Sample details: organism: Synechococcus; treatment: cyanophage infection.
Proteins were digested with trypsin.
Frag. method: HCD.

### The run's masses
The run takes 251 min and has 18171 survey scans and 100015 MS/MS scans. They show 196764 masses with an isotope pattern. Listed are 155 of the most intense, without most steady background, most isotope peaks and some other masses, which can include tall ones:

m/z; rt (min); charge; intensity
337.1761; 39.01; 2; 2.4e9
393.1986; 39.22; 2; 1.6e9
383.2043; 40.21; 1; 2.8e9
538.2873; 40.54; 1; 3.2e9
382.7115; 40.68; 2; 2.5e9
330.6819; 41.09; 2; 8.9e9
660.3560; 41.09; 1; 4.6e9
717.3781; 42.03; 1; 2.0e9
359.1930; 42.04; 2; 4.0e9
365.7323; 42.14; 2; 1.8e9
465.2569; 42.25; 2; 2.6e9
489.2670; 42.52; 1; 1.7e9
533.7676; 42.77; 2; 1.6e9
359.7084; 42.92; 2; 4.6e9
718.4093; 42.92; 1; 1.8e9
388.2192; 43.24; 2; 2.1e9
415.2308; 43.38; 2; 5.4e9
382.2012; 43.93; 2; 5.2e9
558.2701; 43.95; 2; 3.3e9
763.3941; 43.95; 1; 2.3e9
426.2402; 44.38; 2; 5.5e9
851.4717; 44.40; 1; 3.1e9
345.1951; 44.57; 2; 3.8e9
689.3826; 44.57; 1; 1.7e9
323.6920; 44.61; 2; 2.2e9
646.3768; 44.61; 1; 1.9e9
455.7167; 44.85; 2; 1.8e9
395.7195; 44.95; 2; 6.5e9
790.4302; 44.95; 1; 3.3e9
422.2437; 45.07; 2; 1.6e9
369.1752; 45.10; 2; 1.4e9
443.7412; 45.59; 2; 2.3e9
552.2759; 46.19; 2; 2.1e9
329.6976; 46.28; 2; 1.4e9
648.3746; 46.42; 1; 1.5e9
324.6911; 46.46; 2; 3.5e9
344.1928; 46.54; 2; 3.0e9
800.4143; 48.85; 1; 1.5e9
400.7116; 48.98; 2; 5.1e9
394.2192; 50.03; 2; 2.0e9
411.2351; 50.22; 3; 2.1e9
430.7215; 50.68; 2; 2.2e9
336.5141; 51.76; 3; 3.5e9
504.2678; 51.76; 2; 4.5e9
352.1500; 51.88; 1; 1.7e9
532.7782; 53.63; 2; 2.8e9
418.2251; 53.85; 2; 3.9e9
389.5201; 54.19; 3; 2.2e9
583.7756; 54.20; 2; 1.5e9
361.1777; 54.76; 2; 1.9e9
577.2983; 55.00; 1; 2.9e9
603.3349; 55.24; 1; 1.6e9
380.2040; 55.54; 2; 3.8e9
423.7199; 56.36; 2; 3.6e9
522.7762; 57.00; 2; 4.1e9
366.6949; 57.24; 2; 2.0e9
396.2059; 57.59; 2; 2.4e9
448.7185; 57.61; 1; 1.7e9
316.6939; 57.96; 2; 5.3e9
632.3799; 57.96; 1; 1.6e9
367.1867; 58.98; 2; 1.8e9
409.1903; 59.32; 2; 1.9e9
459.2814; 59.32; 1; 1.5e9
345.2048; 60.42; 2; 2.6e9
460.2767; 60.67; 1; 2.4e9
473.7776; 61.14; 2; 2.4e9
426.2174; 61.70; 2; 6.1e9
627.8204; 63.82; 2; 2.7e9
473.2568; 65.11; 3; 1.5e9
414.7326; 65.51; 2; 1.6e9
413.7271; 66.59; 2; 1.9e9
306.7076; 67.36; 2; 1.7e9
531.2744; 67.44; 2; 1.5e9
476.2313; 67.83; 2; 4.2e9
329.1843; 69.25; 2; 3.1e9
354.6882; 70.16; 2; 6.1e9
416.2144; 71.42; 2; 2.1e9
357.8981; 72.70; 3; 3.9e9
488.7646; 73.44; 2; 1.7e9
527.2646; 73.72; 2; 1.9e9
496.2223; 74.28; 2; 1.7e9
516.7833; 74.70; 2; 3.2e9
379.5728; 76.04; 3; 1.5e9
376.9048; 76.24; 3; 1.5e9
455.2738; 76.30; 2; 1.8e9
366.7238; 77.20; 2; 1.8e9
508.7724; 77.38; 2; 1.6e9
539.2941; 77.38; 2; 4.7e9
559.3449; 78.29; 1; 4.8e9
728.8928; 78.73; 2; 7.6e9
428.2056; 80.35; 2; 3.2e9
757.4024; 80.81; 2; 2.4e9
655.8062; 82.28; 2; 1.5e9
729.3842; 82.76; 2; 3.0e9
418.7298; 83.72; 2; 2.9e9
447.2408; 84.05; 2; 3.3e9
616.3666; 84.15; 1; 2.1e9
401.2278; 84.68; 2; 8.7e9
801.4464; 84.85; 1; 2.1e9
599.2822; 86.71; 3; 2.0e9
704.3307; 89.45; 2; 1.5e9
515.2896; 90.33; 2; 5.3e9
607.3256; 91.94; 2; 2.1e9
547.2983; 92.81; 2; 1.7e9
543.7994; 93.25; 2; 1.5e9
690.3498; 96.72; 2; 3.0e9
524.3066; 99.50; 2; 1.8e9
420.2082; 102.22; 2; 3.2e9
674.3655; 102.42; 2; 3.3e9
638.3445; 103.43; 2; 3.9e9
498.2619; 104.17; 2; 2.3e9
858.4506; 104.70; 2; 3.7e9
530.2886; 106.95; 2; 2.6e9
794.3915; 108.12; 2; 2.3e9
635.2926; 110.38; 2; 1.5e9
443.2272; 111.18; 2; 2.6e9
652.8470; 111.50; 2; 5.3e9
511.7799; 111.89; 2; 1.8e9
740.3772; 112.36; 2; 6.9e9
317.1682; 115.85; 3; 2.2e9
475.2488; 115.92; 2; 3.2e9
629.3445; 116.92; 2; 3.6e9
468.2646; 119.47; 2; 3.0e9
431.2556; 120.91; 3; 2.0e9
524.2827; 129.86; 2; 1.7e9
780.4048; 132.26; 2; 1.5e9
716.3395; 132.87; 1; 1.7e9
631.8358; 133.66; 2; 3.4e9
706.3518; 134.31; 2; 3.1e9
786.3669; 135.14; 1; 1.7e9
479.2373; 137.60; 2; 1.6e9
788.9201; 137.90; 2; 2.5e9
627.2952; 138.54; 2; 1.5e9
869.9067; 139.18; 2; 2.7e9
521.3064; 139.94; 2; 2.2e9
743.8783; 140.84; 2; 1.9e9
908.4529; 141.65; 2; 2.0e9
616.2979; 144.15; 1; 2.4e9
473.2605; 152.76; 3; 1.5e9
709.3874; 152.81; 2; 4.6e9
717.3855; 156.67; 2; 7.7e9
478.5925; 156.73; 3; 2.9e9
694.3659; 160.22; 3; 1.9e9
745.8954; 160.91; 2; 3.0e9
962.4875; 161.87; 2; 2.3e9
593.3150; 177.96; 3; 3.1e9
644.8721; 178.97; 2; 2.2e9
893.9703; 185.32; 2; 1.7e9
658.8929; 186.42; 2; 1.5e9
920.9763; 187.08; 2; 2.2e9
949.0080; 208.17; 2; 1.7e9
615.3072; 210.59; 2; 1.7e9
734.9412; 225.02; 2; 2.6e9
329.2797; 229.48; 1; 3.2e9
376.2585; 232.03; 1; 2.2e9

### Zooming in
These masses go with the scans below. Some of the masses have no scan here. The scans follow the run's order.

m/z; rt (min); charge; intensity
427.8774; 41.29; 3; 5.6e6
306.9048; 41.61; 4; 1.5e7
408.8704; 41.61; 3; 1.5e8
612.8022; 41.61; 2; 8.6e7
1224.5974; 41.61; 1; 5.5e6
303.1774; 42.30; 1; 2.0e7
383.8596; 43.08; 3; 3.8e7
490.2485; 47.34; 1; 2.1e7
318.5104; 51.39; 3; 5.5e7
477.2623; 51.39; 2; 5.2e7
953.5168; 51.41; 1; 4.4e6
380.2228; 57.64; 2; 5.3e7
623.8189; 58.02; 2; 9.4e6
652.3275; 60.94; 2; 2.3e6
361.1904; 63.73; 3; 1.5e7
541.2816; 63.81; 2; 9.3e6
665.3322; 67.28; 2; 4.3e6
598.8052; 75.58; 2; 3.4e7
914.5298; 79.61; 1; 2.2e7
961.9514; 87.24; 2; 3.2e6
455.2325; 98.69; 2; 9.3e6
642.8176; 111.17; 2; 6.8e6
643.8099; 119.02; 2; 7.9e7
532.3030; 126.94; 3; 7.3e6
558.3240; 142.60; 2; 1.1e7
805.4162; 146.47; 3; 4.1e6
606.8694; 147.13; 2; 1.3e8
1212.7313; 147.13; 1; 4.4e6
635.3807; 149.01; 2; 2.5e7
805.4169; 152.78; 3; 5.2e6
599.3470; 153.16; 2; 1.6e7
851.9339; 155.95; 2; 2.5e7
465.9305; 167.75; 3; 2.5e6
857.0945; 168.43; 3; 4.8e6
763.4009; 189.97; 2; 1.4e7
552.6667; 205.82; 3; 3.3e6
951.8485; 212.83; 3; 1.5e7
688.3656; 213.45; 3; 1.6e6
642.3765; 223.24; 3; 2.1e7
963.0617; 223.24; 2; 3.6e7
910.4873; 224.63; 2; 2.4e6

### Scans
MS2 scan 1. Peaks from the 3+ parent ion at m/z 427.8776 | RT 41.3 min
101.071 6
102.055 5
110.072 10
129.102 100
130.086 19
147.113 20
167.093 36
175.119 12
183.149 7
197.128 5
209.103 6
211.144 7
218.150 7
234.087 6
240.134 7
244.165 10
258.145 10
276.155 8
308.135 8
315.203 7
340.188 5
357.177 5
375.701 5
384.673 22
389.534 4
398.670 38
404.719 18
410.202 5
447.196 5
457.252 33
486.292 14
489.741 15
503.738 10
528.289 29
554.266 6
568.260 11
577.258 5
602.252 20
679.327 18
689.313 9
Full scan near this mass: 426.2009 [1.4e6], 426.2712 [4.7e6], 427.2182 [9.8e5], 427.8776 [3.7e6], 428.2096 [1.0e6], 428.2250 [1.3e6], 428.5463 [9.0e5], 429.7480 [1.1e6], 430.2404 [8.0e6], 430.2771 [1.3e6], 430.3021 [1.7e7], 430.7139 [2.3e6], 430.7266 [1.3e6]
Peak identities: {"129.102": "y1-18", "398.670": "b6(2+)", "147.113": "y1", "602.252": "b5", "130.086": "y1-17", "404.719": "y6(2+)", "486.292": "y4", "568.260": "b9(2+)", "503.738": "b8(2+)", "258.145": "y2-18", "110.072": "immonium H", "276.155": "y2", "101.071": "immonium Q", "447.196": "b7(2+)", "102.055": "immonium E", "340.188": "internal PIE", "389.534": "y9(3+)"}
Interpretation: DRDSQH(cam)PIEK
Posterior probability: 0.90

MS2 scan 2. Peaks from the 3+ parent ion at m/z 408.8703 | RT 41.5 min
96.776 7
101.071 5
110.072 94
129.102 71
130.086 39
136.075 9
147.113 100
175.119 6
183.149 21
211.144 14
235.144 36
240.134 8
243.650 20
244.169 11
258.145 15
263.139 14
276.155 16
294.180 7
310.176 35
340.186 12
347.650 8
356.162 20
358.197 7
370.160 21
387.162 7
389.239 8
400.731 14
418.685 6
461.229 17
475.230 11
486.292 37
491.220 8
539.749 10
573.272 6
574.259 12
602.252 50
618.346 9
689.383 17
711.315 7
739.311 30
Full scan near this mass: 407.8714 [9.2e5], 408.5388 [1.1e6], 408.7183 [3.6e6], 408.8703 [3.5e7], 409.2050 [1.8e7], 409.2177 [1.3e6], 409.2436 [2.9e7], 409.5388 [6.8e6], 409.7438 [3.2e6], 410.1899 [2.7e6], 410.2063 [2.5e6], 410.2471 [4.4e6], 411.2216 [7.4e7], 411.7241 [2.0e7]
Compared with scan 1, this peptide measures about 57.02 Da lighter. Shared peaks include scan 1's b5, y1, y2 and y4. Shifted by that mass, divided by the ion's charge: scan 1's b6(2+) to 370.160, b7(2+) to 418.685, b8(2+) to 475.230, b9(2+) to 539.749.
Peak identities: {"147.113": "y1", "110.072": "immonium H", "129.102": "y1-18", "602.252": "b5", "130.086": "y1-17", "486.292": "y4", "739.311": "b6", "183.149": "internal PI-28", "370.160": "b6(2+)", "243.650": "y4(2+)", "276.155": "y2", "258.145": "y2-18", "211.144": "internal PI", "340.186": "internal PIE", "574.259": "a5", "475.230": "b8(2+)", "539.749": "b9(2+)", "389.239": "y3", "711.315": "a6", "387.162": "b3", "418.685": "b7(2+)", "101.071": "immonium Q"}
Interpretation: DRDSQHPIEK
Posterior probability: 0.99

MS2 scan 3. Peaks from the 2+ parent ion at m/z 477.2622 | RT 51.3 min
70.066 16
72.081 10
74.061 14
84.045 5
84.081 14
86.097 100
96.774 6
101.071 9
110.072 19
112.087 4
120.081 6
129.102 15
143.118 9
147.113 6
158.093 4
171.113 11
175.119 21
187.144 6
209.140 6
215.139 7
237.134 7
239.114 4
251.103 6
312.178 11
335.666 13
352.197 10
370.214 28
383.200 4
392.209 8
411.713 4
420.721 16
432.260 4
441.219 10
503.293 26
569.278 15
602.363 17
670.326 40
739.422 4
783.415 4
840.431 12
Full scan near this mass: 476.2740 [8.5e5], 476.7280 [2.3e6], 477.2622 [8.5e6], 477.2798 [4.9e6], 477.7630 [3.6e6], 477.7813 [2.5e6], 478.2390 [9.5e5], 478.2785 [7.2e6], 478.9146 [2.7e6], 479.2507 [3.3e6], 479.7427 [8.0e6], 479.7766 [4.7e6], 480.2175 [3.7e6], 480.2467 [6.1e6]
Peak identities: {"86.097": "immonium L/I", "670.326": "y5", "175.119": "y1", "110.072": "immonium H", "420.721": "y7(2+)", "569.278": "y4", "74.061": "immonium T", "335.666": "y5(2+)", "840.431": "y7", "171.113": "b2", "312.178": "y2", "441.219": "y3", "101.071": "immonium Q", "143.118": "a2", "392.209": "y6(2+)", "215.139": "internal IT", "187.144": "internal IT-28", "84.045": "immonium E-18", "411.713": "y7-18(2+)", "158.093": "y1-17", "112.087": "immonium R-17", "783.415": "y6", "383.200": "y6-18(2+)"}
Interpretation: LGITQEHR
Posterior probability: 0.99

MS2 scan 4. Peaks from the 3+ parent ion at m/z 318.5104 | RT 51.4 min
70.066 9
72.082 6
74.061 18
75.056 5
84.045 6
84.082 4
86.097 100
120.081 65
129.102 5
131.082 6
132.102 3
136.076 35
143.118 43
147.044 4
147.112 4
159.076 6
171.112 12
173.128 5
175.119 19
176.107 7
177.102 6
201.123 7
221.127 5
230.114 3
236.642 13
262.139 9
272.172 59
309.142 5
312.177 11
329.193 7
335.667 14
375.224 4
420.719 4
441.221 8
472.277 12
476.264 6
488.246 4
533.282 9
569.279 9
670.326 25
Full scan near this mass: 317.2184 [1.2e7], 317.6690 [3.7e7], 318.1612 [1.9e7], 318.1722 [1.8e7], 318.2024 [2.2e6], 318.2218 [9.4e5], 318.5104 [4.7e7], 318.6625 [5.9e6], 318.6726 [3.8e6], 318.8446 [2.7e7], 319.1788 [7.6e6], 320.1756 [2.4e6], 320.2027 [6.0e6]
Same neutral mass as scan 3, in a different charge state and at about the same time. The peaks in common include that scan's b2, y1, y2, y3, y4, y5, y5(2+) and y7(2+).
Peak identities: {"86.097": "immonium L/I", "143.118": "a2", "670.326": "y5", "175.119": "y1", "74.061": "immonium T", "335.667": "y5(2+)", "171.112": "b2", "312.177": "y2", "569.279": "y4", "441.221": "y3", "84.045": "immonium E-18", "420.719": "y7(2+)", "230.114": "internal TQ"}
Interpretation: LGITQEHR
Posterior probability: 0.99

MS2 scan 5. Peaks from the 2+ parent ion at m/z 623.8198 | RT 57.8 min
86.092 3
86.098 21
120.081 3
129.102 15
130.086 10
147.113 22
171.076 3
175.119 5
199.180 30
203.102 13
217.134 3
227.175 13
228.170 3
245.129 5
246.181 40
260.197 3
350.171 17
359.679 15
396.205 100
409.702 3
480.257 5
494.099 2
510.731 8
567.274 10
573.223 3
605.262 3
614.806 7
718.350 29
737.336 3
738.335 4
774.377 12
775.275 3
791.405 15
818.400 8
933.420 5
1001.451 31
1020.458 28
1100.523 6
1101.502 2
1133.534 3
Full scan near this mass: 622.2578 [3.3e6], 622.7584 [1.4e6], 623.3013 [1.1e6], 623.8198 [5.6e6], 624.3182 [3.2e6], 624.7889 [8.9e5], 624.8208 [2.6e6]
Peak identities: {"246.181": "y2", "1001.451": "b9", "199.180": "a2", "1020.458": "y9", "147.113": "y1", "86.098": "immonium L/I", "129.102": "y1-18", "227.175": "b2", "130.086": "y1-17", "567.274": "y10(2+)", "510.731": "y9(2+)", "818.400": "y7", "614.806": "precursor-18(2+)", "1100.523": "b10", "933.420": "y8", "228.170": "y2-18", "409.702": "y7(2+)", "1133.534": "y10"}
Interpretation: LLSDGERDDVK
Posterior probability: 0.99

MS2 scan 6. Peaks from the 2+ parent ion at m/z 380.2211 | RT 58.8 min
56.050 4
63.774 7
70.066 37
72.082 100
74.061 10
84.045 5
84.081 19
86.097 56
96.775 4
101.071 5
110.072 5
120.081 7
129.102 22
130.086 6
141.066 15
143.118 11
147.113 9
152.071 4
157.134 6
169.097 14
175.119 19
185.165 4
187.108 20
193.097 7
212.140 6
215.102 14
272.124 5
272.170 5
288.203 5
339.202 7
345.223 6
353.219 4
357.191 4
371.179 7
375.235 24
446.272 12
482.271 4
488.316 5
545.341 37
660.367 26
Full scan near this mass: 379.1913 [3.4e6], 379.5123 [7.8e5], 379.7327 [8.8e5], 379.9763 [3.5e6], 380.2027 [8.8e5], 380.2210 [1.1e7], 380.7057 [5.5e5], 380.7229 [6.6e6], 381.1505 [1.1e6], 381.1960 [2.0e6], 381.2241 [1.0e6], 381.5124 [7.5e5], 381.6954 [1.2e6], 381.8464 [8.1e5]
Peak identities: {"72.082": "immonium V", "86.097": "immonium L/I", "545.341": "y5", "660.367": "y6", "375.235": "y3", "187.108": "a2", "175.119": "y1", "215.102": "b2", "74.061": "immonium T", "272.124": "b3", "488.316": "y4"}
Interpretation: VDGIVTR
Posterior probability: 0.99

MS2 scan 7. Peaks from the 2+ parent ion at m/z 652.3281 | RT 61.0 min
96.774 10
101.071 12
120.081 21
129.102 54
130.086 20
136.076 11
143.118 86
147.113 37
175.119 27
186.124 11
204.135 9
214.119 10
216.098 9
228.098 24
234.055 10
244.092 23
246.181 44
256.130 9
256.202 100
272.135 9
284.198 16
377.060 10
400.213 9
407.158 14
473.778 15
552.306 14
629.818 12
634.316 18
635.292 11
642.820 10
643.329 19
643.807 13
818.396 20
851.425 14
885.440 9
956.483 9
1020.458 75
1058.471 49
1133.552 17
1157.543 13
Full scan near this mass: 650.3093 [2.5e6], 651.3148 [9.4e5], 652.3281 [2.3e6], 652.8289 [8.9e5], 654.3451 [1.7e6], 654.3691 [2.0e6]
Relative to scan 5, this peptide measures about 57.02 Da heavier. Shared peaks include scan 5's y1, y2, y7, y9 and y10. Shifted by that mass: scan 5's b2 to 284.198, b9 to 1058.471, b10 to 1157.543.
Peak identities: {"256.202": "a2", "143.118": "a1", "1020.458": "y9", "129.102": "y1-18", "1058.471": "b9", "246.181": "y2", "147.113": "y1", "818.396": "y7", "130.086": "y1-17", "643.329": "precursor-18(2+)", "1133.552": "y10", "284.198": "b2", "643.807": "precursor-17(2+)", "1157.543": "b10", "272.135": "internal RD"}
Interpretation: (cam)-LLSDGERDDVK
Posterior probability: 0.80

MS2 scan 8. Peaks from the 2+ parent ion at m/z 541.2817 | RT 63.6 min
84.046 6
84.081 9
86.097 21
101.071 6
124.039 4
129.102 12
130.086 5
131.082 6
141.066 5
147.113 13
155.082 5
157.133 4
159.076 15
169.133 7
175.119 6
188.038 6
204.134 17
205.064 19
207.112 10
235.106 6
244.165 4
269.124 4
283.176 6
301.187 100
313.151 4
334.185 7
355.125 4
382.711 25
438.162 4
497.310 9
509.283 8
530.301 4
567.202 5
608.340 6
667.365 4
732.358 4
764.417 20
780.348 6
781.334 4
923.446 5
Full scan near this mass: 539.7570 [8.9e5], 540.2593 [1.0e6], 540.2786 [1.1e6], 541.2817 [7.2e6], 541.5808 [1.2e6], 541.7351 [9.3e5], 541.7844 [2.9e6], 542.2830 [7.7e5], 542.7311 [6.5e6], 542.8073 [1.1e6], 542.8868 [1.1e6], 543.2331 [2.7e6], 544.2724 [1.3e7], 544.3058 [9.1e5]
Peak identities: {"382.711": "y7(2+)", "86.097": "immonium L/I", "764.417": "y7", "205.064": "b2", "509.283": "precursor-64(2+)", "334.185": "y6(2+)", "175.119": "y1", "141.066": "b2-64", "530.301": "y5", "667.365": "y6"}
Interpretation: GM(ox)LPHNALGR
Posterior probability: 0.99

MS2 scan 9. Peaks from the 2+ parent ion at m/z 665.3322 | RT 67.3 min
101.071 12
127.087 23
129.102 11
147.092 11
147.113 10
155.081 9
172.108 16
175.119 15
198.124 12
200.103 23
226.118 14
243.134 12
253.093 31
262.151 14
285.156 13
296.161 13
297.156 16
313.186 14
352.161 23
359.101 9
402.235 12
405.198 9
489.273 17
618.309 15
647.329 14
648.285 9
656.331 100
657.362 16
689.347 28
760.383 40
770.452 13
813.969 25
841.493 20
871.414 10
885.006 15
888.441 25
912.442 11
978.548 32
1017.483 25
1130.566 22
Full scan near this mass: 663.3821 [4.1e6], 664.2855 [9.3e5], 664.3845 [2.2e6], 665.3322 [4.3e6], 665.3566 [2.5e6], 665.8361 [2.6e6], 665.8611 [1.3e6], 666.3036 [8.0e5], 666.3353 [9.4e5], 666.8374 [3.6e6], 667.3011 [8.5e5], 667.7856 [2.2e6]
Peak identities: {"656.331": "precursor-18(2+)", "760.383": "y8", "689.347": "y7", "888.441": "y9", "1017.483": "y10", "127.087": "internal GP-28", "200.103": "b2", "1130.566": "y11", "172.108": "a2", "618.309": "y6", "313.186": "b3", "296.161": "b3-17", "101.071": "a1", "243.134": "internal LE", "402.235": "y4", "129.102": "y1-18", "147.113": "y1", "871.414": "y9-17", "155.081": "internal GP"}
Interpretation: QALEQAAESGPTK
Posterior probability: 0.90

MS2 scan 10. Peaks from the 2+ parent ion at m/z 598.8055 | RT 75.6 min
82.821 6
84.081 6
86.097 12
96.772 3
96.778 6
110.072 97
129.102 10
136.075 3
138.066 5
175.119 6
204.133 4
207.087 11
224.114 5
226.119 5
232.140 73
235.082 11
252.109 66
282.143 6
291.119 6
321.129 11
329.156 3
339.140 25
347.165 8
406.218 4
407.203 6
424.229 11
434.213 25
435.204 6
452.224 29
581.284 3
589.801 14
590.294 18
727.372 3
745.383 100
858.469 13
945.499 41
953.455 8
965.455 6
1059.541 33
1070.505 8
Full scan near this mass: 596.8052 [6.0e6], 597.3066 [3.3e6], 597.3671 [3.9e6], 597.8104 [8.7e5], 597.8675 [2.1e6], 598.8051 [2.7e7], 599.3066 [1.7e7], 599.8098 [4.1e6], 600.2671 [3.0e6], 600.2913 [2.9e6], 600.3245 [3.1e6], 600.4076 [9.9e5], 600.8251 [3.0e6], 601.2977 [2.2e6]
Peak identities: {"745.383": "y7", "110.072": "immonium H", "232.140": "y2", "252.109": "b2", "945.499": "y9", "1059.541": "y10", "452.224": "b4", "434.213": "b4-18", "339.140": "b3", "590.294": "precursor-17(2+)", "589.801": "precursor-18(2+)", "858.469": "y8", "86.097": "immonium L/I", "235.082": "b2-17", "321.129": "b3-18", "424.229": "a4", "347.165": "y3", "175.119": "y1", "224.114": "a2", "727.372": "y7-18", "329.156": "y3-18"}
Interpretation: HNSIPTLSN(deam)GR
Posterior probability: 0.99

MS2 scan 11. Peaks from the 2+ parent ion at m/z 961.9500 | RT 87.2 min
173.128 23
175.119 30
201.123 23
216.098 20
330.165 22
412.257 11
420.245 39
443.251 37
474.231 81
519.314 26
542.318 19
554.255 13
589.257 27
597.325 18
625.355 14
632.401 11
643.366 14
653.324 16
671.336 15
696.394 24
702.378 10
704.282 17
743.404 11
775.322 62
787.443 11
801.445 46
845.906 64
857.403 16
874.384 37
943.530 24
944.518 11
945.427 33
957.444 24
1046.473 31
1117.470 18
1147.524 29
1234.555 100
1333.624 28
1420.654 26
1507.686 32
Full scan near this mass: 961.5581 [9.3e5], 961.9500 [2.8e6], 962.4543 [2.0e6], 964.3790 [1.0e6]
Peak identities: {"1234.555": "y12", "474.231": "y4", "775.322": "y7", "874.384": "y8", "945.427": "y9", "1507.686": "y15", "1046.473": "y10", "175.119": "y1", "1147.524": "y11", "1333.624": "y13", "589.257": "y5", "1420.654": "y14", "173.128": "a2", "201.123": "b2", "216.098": "internal SQ", "704.282": "y6", "671.336": "b7-18"}
Interpretation: TVSQSSVSTTAVADDPSDR
Posterior probability: 0.99

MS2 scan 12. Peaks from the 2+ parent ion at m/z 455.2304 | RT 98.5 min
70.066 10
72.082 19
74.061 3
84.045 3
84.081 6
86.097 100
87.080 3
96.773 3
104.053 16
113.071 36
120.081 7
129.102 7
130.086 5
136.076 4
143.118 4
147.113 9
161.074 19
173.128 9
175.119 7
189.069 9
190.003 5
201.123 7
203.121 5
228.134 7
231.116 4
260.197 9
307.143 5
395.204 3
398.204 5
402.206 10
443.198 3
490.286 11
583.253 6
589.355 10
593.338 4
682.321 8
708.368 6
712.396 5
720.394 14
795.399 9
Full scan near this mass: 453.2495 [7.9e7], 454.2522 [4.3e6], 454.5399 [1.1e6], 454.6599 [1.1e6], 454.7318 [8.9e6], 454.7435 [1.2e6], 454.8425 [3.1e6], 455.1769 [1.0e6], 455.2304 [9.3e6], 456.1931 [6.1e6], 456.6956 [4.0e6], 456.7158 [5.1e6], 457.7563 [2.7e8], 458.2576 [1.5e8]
Peak identities: {"86.097": "immonium L/I", "72.082": "immonium V", "795.399": "y6", "147.113": "y1", "682.321": "y5", "120.081": "immonium F", "129.102": "y1-18", "228.134": "b3", "84.081": "immonium K-17", "583.253": "y4", "307.143": "y2", "130.086": "y1-17", "398.204": "y6(2+)", "84.045": "immonium E-18"}
Interpretation: GGIVEFC(cam)K
Posterior probability: 0.80

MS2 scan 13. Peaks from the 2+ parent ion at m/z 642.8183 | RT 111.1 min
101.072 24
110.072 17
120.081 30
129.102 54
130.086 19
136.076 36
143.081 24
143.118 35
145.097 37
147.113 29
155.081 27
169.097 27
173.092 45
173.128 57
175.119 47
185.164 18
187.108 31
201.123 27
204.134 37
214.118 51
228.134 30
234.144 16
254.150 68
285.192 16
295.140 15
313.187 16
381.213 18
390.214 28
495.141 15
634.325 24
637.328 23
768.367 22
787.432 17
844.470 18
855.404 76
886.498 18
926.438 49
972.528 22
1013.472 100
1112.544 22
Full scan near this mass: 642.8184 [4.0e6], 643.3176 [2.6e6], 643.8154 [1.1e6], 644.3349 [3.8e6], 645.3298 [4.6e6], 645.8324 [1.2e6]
Peak identities: {"1013.472": "y10", "855.404": "y8", "254.150": "b3-18", "173.128": "internal TV-28", "129.102": "y1-18", "926.438": "y9", "173.092": "b2", "145.097": "a2", "187.108": "internal VS", "120.081": "immonium F", "147.113": "y1", "155.081": "b2-18", "169.097": "internal VS-18", "201.123": "internal TV", "637.328": "y6", "768.367": "y7", "1112.544": "y11", "130.086": "y1-17", "381.213": "y3", "234.144": "y2"}
Interpretation: ATVSASMNAAFSK
Posterior probability: 0.99
Further peaks fit a co-eluting peptide: AAAVQQVQVWGK, charge 2, m/z 642.86; its peaks: b2 143.081, y2 204.134, b3 214.118, b4 313.187, y3 390.214, y7 844.470, y8 972.528

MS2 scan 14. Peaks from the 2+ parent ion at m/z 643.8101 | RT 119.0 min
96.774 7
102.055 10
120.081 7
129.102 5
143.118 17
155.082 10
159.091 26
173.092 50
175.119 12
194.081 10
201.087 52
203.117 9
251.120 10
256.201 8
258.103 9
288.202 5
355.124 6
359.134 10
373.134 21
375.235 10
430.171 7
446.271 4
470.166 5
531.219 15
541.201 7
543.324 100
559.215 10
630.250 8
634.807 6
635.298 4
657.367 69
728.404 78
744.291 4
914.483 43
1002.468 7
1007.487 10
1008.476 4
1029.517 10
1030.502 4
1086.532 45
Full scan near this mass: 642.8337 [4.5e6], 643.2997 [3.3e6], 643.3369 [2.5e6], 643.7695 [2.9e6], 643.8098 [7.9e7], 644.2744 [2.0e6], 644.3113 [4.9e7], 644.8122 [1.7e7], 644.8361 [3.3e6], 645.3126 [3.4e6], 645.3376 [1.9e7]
Peak identities: {"543.324": "y5", "728.404": "y7", "657.367": "y6", "201.087": "b2", "173.092": "a2", "1086.532": "y10", "914.483": "y8", "159.091": "immonium W", "373.134": "b4", "531.219": "a5", "175.119": "y1", "102.055": "immonium E", "559.215": "b5", "375.235": "y3", "1029.517": "y9", "359.134": "internal GDW", "630.250": "b6", "541.201": "b5-18", "430.171": "internal GDWA", "355.124": "b4-18", "634.807": "precursor-18(2+)", "288.202": "y2", "635.298": "precursor-17(2+)", "744.291": "b7", "446.271": "y4"}
Interpretation: AEGDWANPASIR
Posterior probability: 0.99

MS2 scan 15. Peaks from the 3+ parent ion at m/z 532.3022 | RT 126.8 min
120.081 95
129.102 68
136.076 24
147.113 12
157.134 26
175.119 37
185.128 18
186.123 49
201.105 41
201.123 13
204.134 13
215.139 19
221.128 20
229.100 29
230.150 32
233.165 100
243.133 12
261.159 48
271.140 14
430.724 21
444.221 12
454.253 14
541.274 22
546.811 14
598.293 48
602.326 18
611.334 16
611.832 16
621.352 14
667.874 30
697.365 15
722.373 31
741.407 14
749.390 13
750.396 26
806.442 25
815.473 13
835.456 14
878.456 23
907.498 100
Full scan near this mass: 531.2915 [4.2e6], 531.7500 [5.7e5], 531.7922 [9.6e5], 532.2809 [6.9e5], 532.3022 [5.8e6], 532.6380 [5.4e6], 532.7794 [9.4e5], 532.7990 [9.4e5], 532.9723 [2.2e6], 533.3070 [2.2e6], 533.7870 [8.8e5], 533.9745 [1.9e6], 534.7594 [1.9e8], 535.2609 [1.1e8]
Peak identities: {"233.165": "a2", "907.498": "y9", "120.081": "immonium F", "186.123": "internal GK", "261.159": "b2", "598.293": "y6", "175.119": "y1", "667.874": "y13(2+)", "541.274": "y5", "215.139": "internal IE-28", "602.326": "y12-18(2+)", "611.832": "y12(2+) isotope", "611.334": "y12(2+)", "697.365": "y7", "454.253": "y9(2+)", "546.811": "y11(2+)", "741.407": "y14(2+)", "271.140": "y5(2+)", "243.133": "internal IE", "444.221": "y4"}
Interpretation: IFIEGKPLVGPGPDR
Posterior probability: 0.99

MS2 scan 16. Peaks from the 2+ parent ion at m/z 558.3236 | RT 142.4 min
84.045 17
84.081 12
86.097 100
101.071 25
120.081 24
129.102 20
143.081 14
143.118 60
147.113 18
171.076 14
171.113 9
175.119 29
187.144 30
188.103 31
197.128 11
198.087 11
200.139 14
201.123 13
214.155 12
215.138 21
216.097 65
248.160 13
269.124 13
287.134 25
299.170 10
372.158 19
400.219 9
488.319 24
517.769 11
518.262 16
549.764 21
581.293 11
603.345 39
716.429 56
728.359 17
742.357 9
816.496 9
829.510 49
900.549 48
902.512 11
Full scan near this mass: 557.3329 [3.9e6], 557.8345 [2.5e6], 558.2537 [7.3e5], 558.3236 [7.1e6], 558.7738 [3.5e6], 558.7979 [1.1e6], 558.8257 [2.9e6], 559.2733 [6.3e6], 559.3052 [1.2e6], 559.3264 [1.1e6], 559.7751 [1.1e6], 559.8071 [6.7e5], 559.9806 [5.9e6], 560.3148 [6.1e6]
Peak identities: {"86.097": "immonium L/I", "216.097": "b2", "716.429": "y6", "829.510": "y7", "900.549": "y8", "603.345": "y5", "188.103": "a2", "187.144": "internal TI-28", "175.119": "y1", "287.134": "b3", "488.319": "y4", "215.138": "internal TI", "269.124": "b3-18", "198.087": "b2-18", "197.128": "internal TI-18", "400.219": "b4"}
Interpretation: NTALIDTIVR
Posterior probability: 0.99

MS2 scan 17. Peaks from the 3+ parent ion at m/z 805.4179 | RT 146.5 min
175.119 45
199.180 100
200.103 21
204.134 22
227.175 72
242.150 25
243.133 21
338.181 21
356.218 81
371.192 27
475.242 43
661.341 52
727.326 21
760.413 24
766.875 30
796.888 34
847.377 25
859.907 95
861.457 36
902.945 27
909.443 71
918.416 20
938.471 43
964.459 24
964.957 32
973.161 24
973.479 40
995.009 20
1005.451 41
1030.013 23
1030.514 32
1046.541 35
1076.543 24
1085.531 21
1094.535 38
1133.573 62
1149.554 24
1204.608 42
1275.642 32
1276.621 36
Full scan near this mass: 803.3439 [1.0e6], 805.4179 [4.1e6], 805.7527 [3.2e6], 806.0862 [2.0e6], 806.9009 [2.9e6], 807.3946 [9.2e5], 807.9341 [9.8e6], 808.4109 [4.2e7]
Peak identities: {"199.180": "a2", "859.907": "y17(2+)", "356.218": "b3", "227.175": "b2", "909.443": "y18(2+)", "1133.573": "y10", "661.341": "y5", "175.119": "y1", "475.242": "y3", "1204.608": "y11", "973.479": "y19(2+)", "1094.535": "y21(2+)", "861.457": "y7", "1046.541": "y9", "1275.642": "y12", "964.957": "y19-17(2+)", "1030.514": "b21-17(2+)", "766.875": "y15(2+)", "371.192": "internal ELQ", "242.150": "internal LQ", "760.413": "y6", "964.459": "y19-18(2+)", "1030.013": "y20(2+)", "1085.531": "y21-18(2+)", "243.133": "internal IE", "338.181": "y2"}
Interpretation: IIELQVGEGAEAASGQTVSVHYR
Posterior probability: 0.99

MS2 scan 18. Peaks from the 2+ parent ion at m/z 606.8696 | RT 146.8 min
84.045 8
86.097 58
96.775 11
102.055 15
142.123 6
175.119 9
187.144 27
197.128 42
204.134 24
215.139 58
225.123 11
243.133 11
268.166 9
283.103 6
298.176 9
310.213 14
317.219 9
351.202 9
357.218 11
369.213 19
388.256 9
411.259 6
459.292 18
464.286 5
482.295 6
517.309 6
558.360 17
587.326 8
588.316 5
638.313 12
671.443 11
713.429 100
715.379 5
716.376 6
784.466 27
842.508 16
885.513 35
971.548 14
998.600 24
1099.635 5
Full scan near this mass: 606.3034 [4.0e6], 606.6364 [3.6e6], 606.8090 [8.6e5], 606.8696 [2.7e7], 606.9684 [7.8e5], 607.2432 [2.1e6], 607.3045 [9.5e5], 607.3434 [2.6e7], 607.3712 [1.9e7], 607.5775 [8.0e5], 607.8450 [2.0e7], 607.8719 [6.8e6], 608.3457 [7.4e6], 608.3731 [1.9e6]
Peak identities: {"713.429": "y7", "215.139": "b2", "86.097": "immonium L/I", "197.128": "b2-18", "885.513": "y9", "784.466": "y8", "187.144": "a2", "998.600": "y10", "369.213": "internal TAPV", "310.213": "b3-18", "357.218": "y7(2+)", "175.119": "y1", "268.166": "internal APV", "517.309": "y5", "411.259": "b4-18", "482.295": "b5-18"}
Interpretation: ITLTAPVLSAAR
Posterior probability: 0.99
Further peaks fit a co-eluting peptide: ELEGNLVAAIGK, charge 2, m/z 607.34; its peaks: y2 204.134, b2 243.133, y3 317.219, y4 388.256, y5 459.292, y6 558.360, y7 671.443, y9 842.508, y10 971.548

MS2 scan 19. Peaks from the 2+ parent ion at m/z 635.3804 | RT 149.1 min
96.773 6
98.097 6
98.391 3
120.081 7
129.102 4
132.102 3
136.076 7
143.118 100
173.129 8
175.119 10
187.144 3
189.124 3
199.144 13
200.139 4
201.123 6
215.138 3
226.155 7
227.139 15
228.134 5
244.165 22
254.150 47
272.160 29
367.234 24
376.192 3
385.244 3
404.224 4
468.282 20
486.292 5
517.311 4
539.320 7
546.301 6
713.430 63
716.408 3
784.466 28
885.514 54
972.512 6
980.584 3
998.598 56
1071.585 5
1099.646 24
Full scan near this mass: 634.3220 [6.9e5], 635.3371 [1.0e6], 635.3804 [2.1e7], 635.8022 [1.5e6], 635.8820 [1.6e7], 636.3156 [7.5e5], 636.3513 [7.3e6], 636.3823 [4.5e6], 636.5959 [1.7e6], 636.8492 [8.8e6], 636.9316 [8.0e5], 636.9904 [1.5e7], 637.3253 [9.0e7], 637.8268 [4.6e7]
Relative to scan 18, the neutral mass is about 57.02 Da heavier. Shared peaks include that scan's y1, y5, y7, y8, y9 and y10. Moved by the same mass: that scan's b2 to 272.160.
Peak identities: {"143.118": "a1", "713.430": "y7", "998.598": "y10", "885.514": "y9", "254.150": "b2-18", "272.160": "b2", "784.466": "y8", "367.234": "b3-18", "1099.646": "y11", "244.165": "a2", "468.282": "b4-18", "175.119": "y1", "173.129": "internal LS-28", "539.320": "b5-18", "201.123": "internal LS", "486.292": "b4", "517.311": "y5", "404.224": "y4", "187.144": "internal TL-28", "215.138": "internal TL", "980.584": "y10-18", "385.244": "b3"}
Interpretation: (cam)-ITLTAPVLSAAR
Posterior probability: 0.85

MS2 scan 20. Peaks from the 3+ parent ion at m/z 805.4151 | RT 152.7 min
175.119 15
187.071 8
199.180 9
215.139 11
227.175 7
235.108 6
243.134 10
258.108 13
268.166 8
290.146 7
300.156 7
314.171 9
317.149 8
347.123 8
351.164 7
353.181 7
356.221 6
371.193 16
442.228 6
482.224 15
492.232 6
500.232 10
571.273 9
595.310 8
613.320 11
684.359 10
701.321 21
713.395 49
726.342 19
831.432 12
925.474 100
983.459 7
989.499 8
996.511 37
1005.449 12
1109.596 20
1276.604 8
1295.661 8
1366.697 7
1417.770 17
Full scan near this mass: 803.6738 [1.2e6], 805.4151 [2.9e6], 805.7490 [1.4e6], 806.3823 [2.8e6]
The same precursor as scan 17, but 6 min later. Recurring here: scan 17's b2, b3 and y1.
Peak identities: {"175.119": "y1", "199.180": "a2", "989.499": "y8", "227.175": "b2", "356.221": "b3"}
Interpretation: IIELQVGEGAEAASGQTVSVHYR
Posterior probability: 0.60
Further peaks fit a co-eluting peptide: ELAGELAPDPLNVDR, charge 2, m/z 804.91; its peaks: b2 243.134, y2 290.146, b3 314.171, b4 371.193, b5 500.232, b6 613.320, b7 684.359, y6 713.395, y8 925.474, y9 996.511, y10 1109.596, y12 1295.661, y13 1366.697

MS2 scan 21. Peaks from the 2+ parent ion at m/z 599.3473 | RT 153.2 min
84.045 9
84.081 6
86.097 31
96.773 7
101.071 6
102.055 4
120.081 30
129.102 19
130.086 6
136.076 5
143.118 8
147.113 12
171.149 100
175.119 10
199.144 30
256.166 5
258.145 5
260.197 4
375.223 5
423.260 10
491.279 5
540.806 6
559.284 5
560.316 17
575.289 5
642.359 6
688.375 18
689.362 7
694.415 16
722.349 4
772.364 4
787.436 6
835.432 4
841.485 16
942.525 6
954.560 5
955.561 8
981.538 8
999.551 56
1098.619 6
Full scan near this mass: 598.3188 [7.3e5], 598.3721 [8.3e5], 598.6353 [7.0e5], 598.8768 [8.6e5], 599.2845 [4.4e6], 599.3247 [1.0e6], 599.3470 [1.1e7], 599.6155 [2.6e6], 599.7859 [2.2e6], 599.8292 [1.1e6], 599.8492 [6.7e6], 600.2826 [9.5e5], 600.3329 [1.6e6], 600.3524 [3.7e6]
Peak identities: {"171.149": "a2", "999.551": "y9", "86.097": "immonium L/I", "120.081": "immonium F", "199.144": "b2", "129.102": "y1-18", "694.415": "y6", "841.485": "y7", "147.113": "y1", "423.260": "y3", "981.538": "y9-18", "130.086": "y1-17", "84.081": "immonium K-17", "942.525": "y8", "1098.619": "y10", "540.806": "y10-18(2+)", "256.166": "b3", "258.145": "internal VGT", "136.076": "immonium Y", "260.197": "y2"}
Interpretation: VVGTFGTLYIK
Posterior probability: 0.99

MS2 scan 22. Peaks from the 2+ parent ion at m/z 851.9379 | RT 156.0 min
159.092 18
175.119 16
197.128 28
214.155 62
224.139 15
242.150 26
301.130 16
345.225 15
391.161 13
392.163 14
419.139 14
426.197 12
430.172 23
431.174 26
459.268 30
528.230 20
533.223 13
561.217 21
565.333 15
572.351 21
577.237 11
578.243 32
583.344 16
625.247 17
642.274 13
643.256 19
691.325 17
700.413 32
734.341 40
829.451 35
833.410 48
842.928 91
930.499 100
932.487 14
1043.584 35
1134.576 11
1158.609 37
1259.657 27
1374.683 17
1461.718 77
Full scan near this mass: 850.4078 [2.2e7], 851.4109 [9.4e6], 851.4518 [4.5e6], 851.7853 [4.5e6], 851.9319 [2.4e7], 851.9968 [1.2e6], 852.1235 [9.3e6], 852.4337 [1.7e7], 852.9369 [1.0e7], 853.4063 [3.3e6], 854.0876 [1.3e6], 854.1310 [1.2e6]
Peak identities: {"930.499": "y8", "842.928": "precursor-18(2+)", "1461.718": "y13", "214.155": "a2", "1158.609": "y10", "1043.584": "y9", "829.451": "y7", "700.413": "y6", "459.268": "y4", "1259.657": "y11", "242.150": "b2", "572.351": "y5", "528.230": "b5-17", "643.256": "b6-17", "1374.683": "y12", "175.119": "y1", "345.225": "y3", "224.139": "b2-18", "419.139": "internal SDTD", "642.274": "b6-18", "426.197": "b4-18"}
Interpretation: QLSDTDITEQINGLR
Posterior probability: 0.99

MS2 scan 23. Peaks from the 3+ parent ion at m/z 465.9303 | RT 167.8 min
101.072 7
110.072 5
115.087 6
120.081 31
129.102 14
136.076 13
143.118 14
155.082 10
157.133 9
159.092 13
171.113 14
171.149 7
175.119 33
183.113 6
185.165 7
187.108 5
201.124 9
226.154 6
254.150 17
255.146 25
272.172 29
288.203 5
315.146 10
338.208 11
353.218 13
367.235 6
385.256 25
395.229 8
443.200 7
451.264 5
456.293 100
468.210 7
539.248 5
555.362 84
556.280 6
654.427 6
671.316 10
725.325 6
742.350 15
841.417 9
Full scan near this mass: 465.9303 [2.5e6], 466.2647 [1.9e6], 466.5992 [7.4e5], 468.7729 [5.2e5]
Peak identities: {"456.293": "y4", "555.362": "y5", "175.119": "y1", "272.172": "y2", "255.146": "y2-17", "385.256": "y3", "742.350": "b6", "171.113": "internal AV", "143.118": "internal AV-28", "159.092": "immonium W", "671.316": "b5", "315.146": "b2", "841.417": "b7", "443.200": "b3", "101.072": "immonium Q", "725.325": "b6-17", "654.427": "y6"}
Interpretation: WQQLDAVVAIPR
Posterior probability: 0.99

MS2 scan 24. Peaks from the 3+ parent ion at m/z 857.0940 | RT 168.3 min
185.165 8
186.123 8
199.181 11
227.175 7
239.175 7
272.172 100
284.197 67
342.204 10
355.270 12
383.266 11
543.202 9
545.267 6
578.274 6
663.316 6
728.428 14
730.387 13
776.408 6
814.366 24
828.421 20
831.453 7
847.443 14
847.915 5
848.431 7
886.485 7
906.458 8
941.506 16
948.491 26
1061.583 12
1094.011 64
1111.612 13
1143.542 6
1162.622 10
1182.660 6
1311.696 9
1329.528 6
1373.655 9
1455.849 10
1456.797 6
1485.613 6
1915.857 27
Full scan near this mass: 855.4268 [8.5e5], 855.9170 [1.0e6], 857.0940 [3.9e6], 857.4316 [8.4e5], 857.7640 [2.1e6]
Peak identities: {"272.172": "y2", "284.197": "b3", "1094.011": "y20(2+)", "814.366": "y8", "355.270": "a4", "383.266": "b4", "543.202": "internal PGDSAD", "1143.542": "y21(2+)", "545.267": "y5"}
Interpretation: AVLVPC(cam)LSRPDVTEFAPGDSADPR
Posterior probability: 0.60
Further peaks fit a co-eluting peptide: FTDDATITALNSTWR, charge 2, m/z 856.42; its peaks: y5 663.316, y6 776.408, y7 847.443, y8 948.491, y10 1162.622

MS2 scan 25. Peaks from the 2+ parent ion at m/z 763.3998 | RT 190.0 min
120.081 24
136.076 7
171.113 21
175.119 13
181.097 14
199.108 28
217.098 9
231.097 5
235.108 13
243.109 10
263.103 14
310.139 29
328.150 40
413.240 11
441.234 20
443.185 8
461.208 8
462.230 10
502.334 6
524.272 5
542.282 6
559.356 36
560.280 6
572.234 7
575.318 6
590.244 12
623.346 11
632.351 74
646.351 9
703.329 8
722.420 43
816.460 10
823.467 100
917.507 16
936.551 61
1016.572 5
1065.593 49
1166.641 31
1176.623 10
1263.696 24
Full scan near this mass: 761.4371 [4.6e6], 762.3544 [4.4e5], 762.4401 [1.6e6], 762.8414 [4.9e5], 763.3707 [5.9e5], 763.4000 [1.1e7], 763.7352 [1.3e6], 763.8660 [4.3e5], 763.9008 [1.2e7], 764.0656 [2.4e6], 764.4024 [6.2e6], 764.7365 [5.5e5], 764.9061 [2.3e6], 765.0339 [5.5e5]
Peak identities: {"823.467": "y7", "632.351": "y11(2+)", "936.551": "y8", "1065.593": "y9", "722.420": "y6", "328.150": "internal PTE", "559.356": "y5", "1166.641": "y10", "310.139": "internal PTE-18", "199.108": "internal PT", "120.081": "immonium F", "1263.696": "y11", "171.113": "internal PT-28", "441.234": "internal PTEI", "181.097": "internal PT-18", "263.103": "b2", "175.119": "y1", "235.108": "a2", "590.244": "b5", "623.346": "y11-18(2+)", "703.329": "b6", "572.234": "b5-18", "136.076": "immonium Y", "502.334": "y4", "542.282": "internal PTEIT", "231.097": "internal TE"}
Interpretation: FDPTEITYGTLLR
Posterior probability: 0.99

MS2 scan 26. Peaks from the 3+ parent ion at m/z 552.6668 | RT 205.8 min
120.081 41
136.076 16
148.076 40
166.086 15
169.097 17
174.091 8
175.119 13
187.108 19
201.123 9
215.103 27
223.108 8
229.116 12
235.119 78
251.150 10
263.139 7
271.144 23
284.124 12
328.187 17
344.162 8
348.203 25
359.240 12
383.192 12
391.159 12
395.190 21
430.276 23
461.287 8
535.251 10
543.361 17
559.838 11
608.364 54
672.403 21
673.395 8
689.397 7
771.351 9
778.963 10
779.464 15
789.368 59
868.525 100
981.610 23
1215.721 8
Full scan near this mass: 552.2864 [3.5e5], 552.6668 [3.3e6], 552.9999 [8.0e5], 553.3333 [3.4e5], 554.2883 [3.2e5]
Peak identities: {"868.525": "y8", "235.119": "internal PH", "608.364": "y11(2+)", "215.103": "b2", "348.203": "internal LPH", "981.610": "y9", "430.276": "y4", "672.403": "y6", "187.108": "a2", "543.361": "y5", "328.187": "b3", "779.464": "y14(2+) isotope", "175.119": "y1", "359.240": "y3", "229.116": "internal DL", "559.838": "y10(2+)", "778.963": "y14(2+)", "251.150": "internal HL", "201.123": "internal DL-28", "461.287": "internal LLPH", "1215.721": "y11"}
Interpretation: VDLLPHLPVELAAIR
Posterior probability: 0.99

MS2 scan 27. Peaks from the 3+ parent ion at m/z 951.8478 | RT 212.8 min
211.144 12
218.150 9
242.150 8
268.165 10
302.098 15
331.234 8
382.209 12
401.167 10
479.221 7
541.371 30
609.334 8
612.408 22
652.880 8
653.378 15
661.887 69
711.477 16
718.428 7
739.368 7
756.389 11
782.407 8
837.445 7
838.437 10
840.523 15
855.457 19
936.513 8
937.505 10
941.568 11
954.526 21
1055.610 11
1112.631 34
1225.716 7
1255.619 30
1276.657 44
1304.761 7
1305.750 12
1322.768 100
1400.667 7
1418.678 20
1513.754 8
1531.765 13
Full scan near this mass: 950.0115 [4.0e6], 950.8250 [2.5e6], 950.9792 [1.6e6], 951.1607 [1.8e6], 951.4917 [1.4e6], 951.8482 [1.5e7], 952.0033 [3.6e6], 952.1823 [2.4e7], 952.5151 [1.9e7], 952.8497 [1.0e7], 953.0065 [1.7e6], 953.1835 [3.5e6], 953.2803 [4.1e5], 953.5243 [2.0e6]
Peak identities: {"1322.768": "y13", "661.887": "y13(2+)", "1112.631": "y11", "1255.619": "b13", "541.371": "y5", "612.408": "y6", "954.526": "b10", "1418.678": "b14", "855.457": "b9", "711.477": "y7", "840.523": "y8", "302.098": "internal GED", "653.378": "y13-17(2+)", "1531.765": "b15", "211.144": "internal LP", "382.209": "b4-18", "1305.750": "y13-17", "1055.610": "y10", "756.389": "b8", "941.568": "y9", "268.165": "internal PLG", "937.505": "b10-17", "838.437": "b9-17", "401.167": "internal VGED", "218.150": "y2", "652.880": "y13-18(2+)", "331.234": "y3", "936.513": "b10-18", "609.334": "b7-18", "1513.754": "b15-18", "242.150": "b2", "1225.716": "y12", "1304.761": "y13-18", "837.445": "b9-18", "739.368": "b8-17", "1400.667": "b14-18", "718.428": "y14(2+)"}
Interpretation: QLASLGGEVVGEDYLPLGNTEVAPIIAK
Posterior probability: 0.99

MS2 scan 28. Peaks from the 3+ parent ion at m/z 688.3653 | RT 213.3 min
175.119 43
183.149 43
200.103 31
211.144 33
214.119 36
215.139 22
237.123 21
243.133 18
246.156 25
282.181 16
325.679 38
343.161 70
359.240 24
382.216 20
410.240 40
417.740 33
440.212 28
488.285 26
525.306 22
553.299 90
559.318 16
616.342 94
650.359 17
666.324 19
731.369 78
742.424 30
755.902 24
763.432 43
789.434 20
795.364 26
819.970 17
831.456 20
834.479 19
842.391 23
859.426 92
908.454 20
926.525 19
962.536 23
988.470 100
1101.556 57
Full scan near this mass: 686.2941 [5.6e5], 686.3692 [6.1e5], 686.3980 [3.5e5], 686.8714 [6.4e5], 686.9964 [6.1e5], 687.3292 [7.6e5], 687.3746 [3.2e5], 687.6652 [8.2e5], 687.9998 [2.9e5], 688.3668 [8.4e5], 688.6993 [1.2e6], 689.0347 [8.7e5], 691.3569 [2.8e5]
Peak identities: {"988.470": "y9", "616.342": "y6", "859.426": "y8", "553.299": "b5", "731.369": "y7", "343.161": "b3", "1101.556": "y10", "175.119": "y1", "763.432": "b7", "183.149": "internal PL-28", "410.240": "internal PLAQ", "214.119": "b2", "211.144": "internal PL", "200.103": "internal AQ", "440.212": "b4", "488.285": "y4", "246.156": "y2", "359.240": "y3", "755.902": "y14(2+)", "962.536": "b9", "215.139": "internal LE-28", "525.306": "a5", "834.479": "b8", "243.133": "internal LE", "559.318": "y5", "282.181": "internal PLA"}
Interpretation: (cam)-VGEPLPLAQLEQDGAELAR
Posterior probability: 0.70

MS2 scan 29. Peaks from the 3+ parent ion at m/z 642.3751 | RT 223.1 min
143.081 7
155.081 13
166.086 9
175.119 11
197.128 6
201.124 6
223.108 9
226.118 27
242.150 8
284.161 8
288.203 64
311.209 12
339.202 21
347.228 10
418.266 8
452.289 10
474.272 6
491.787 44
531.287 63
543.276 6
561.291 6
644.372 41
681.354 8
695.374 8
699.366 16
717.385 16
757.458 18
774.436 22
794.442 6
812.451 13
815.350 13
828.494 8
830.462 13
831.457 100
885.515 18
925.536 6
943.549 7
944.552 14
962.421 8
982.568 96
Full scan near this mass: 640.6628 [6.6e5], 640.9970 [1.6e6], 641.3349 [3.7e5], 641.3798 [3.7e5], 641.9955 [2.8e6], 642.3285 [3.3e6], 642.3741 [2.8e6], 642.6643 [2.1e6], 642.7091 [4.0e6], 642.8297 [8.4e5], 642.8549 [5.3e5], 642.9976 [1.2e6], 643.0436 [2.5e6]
Peak identities: {"982.568": "y10", "288.203": "y2", "531.287": "y5", "491.787": "y10(2+)", "644.372": "y6", "226.118": "internal PGA", "339.202": "internal LPGA", "757.458": "y7", "885.515": "y9", "699.366": "b8-18", "830.462": "b9", "155.081": "internal PG", "812.451": "b9-18", "175.119": "y1", "452.289": "internal PGALI", "284.161": "b3-18", "828.494": "y8", "943.549": "b10", "543.276": "b6-18", "201.124": "internal SI", "925.536": "b10-18", "474.272": "y4", "561.291": "b6"}
Interpretation: TSITSAVGLLPGALIGADIR
Posterior probability: 0.99
Further peaks fit a co-eluting peptide: AAVSADSSGSFIGGGELASLK, charge 3, m/z 641.99; its peaks: b2 143.081, b3 242.150, y3 347.228, y4 418.266, y8 774.436, y9 831.457

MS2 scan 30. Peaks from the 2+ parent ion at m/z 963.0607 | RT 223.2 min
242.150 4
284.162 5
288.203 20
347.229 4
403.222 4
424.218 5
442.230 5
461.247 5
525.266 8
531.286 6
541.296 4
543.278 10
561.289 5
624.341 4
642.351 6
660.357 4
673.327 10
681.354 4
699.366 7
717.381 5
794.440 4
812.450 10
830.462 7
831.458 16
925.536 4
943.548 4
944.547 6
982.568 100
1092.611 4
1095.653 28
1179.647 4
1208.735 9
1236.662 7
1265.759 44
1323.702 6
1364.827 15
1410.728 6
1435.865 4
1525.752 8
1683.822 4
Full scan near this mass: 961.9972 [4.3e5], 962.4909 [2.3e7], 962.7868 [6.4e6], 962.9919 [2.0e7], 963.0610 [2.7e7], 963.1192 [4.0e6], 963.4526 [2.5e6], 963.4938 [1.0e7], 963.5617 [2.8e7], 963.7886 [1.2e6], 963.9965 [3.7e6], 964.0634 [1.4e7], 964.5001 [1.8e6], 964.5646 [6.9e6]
The same neutral mass as scan 29, in a different charge state and at about the same time. The peaks in common include that scan's b6, b9, b10, y2, y5 and y10.
Peak identities: {"982.568": "y10", "1265.759": "y13", "1095.653": "y11", "288.203": "y2", "1364.827": "y14", "812.450": "b9-18", "543.278": "b6-18", "1208.735": "y12", "830.462": "b9", "699.366": "b8-18", "642.351": "b7-18", "531.286": "y5", "561.289": "b6", "717.381": "b8", "284.162": "b3-18", "925.536": "b10-18", "1435.865": "y15", "660.357": "b7", "403.222": "b4", "943.548": "b10"}
Interpretation: TSITSAVGLLPGALIGADIR
Posterior probability: 0.90
Further peaks fit a co-eluting peptide: AAVSADSSGSFIGGGELASLK, charge 2, m/z 962.49; its peaks: b3 242.150, y3 347.229, y9 831.458, y10 944.547

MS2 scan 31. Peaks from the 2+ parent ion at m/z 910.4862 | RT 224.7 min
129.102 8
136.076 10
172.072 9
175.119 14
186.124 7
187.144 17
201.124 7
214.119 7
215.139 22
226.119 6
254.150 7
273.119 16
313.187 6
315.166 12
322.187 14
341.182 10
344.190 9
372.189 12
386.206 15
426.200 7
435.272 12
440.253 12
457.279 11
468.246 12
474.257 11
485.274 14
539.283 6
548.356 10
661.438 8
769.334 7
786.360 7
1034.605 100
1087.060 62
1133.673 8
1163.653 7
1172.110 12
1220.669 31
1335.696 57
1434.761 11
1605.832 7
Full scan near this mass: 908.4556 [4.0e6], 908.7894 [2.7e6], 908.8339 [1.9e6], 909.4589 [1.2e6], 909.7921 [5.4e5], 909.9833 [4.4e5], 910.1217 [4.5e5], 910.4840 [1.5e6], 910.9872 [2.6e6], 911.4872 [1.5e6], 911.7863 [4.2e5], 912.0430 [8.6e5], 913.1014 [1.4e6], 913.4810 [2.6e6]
Peak identities: {"1034.605": "y8", "1335.696": "y11", "1220.669": "y10", "215.139": "b2", "187.144": "a2", "273.119": "internal TGN", "386.206": "b4", "175.119": "y1", "322.187": "y2", "485.274": "b5", "435.272": "y3", "372.189": "internal TGNV", "468.246": "b5-17", "1434.761": "y12", "457.279": "a5", "548.356": "y4", "172.072": "internal GN", "661.438": "y5", "254.150": "b3-18", "786.360": "b8", "769.334": "b8-17", "1163.653": "y9", "1605.832": "y14", "186.124": "internal NV-28", "214.119": "internal NV"}
Interpretation: LTGNVDGEPFELLIFR
Posterior probability: 0.99

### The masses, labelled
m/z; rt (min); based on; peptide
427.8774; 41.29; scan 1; DRDSQH(cam)PIEK
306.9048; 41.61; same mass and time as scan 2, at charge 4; DRDSQHPIEK
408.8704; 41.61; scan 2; DRDSQHPIEK
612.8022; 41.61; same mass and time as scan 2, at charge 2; DRDSQHPIEK
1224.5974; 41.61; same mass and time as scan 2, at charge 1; DRDSQHPIEK
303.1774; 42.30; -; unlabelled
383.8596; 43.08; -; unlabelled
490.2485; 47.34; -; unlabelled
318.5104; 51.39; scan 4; LGITQEHR
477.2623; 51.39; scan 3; LGITQEHR
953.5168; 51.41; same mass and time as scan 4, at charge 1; LGITQEHR
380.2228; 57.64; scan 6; VDGIVTR
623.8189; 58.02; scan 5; LLSDGERDDVK
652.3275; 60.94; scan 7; (cam)-LLSDGERDDVK (uncertain)
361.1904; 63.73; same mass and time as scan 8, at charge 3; GM(ox)LPHNALGR
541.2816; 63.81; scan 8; GM(ox)LPHNALGR
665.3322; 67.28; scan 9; QALEQAAESGPTK
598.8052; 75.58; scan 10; HNSIPTLSN(deam)GR
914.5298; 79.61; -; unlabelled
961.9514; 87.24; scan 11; TVSQSSVSTTAVADDPSDR
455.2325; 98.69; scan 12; GGIVEFC(cam)K (uncertain)
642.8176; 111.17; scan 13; ATVSASMNAAFSK
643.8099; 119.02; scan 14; AEGDWANPASIR
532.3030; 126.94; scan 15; IFIEGKPLVGPGPDR
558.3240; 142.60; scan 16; NTALIDTIVR
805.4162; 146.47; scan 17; IIELQVGEGAEAASGQTVSVHYR
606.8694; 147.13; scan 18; ITLTAPVLSAAR
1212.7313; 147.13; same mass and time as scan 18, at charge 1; ITLTAPVLSAAR
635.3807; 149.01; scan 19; (cam)-ITLTAPVLSAAR
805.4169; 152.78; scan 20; IIELQVGEGAEAASGQTVSVHYR (uncertain)
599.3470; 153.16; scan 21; VVGTFGTLYIK
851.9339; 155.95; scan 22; QLSDTDITEQINGLR
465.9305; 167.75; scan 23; WQQLDAVVAIPR
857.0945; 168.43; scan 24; AVLVPC(cam)LSRPDVTEFAPGDSADPR (uncertain)
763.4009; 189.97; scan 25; FDPTEITYGTLLR
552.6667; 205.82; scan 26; VDLLPHLPVELAAIR
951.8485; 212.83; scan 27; QLASLGGEVVGEDYLPLGNTEVAPIIAK
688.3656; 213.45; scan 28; (cam)-VGEPLPLAQLEQDGAELAR (uncertain)
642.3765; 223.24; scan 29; TSITSAVGLLPGALIGADIR
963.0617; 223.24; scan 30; TSITSAVGLLPGALIGADIR
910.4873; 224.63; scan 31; LTGNVDGEPFELLIFR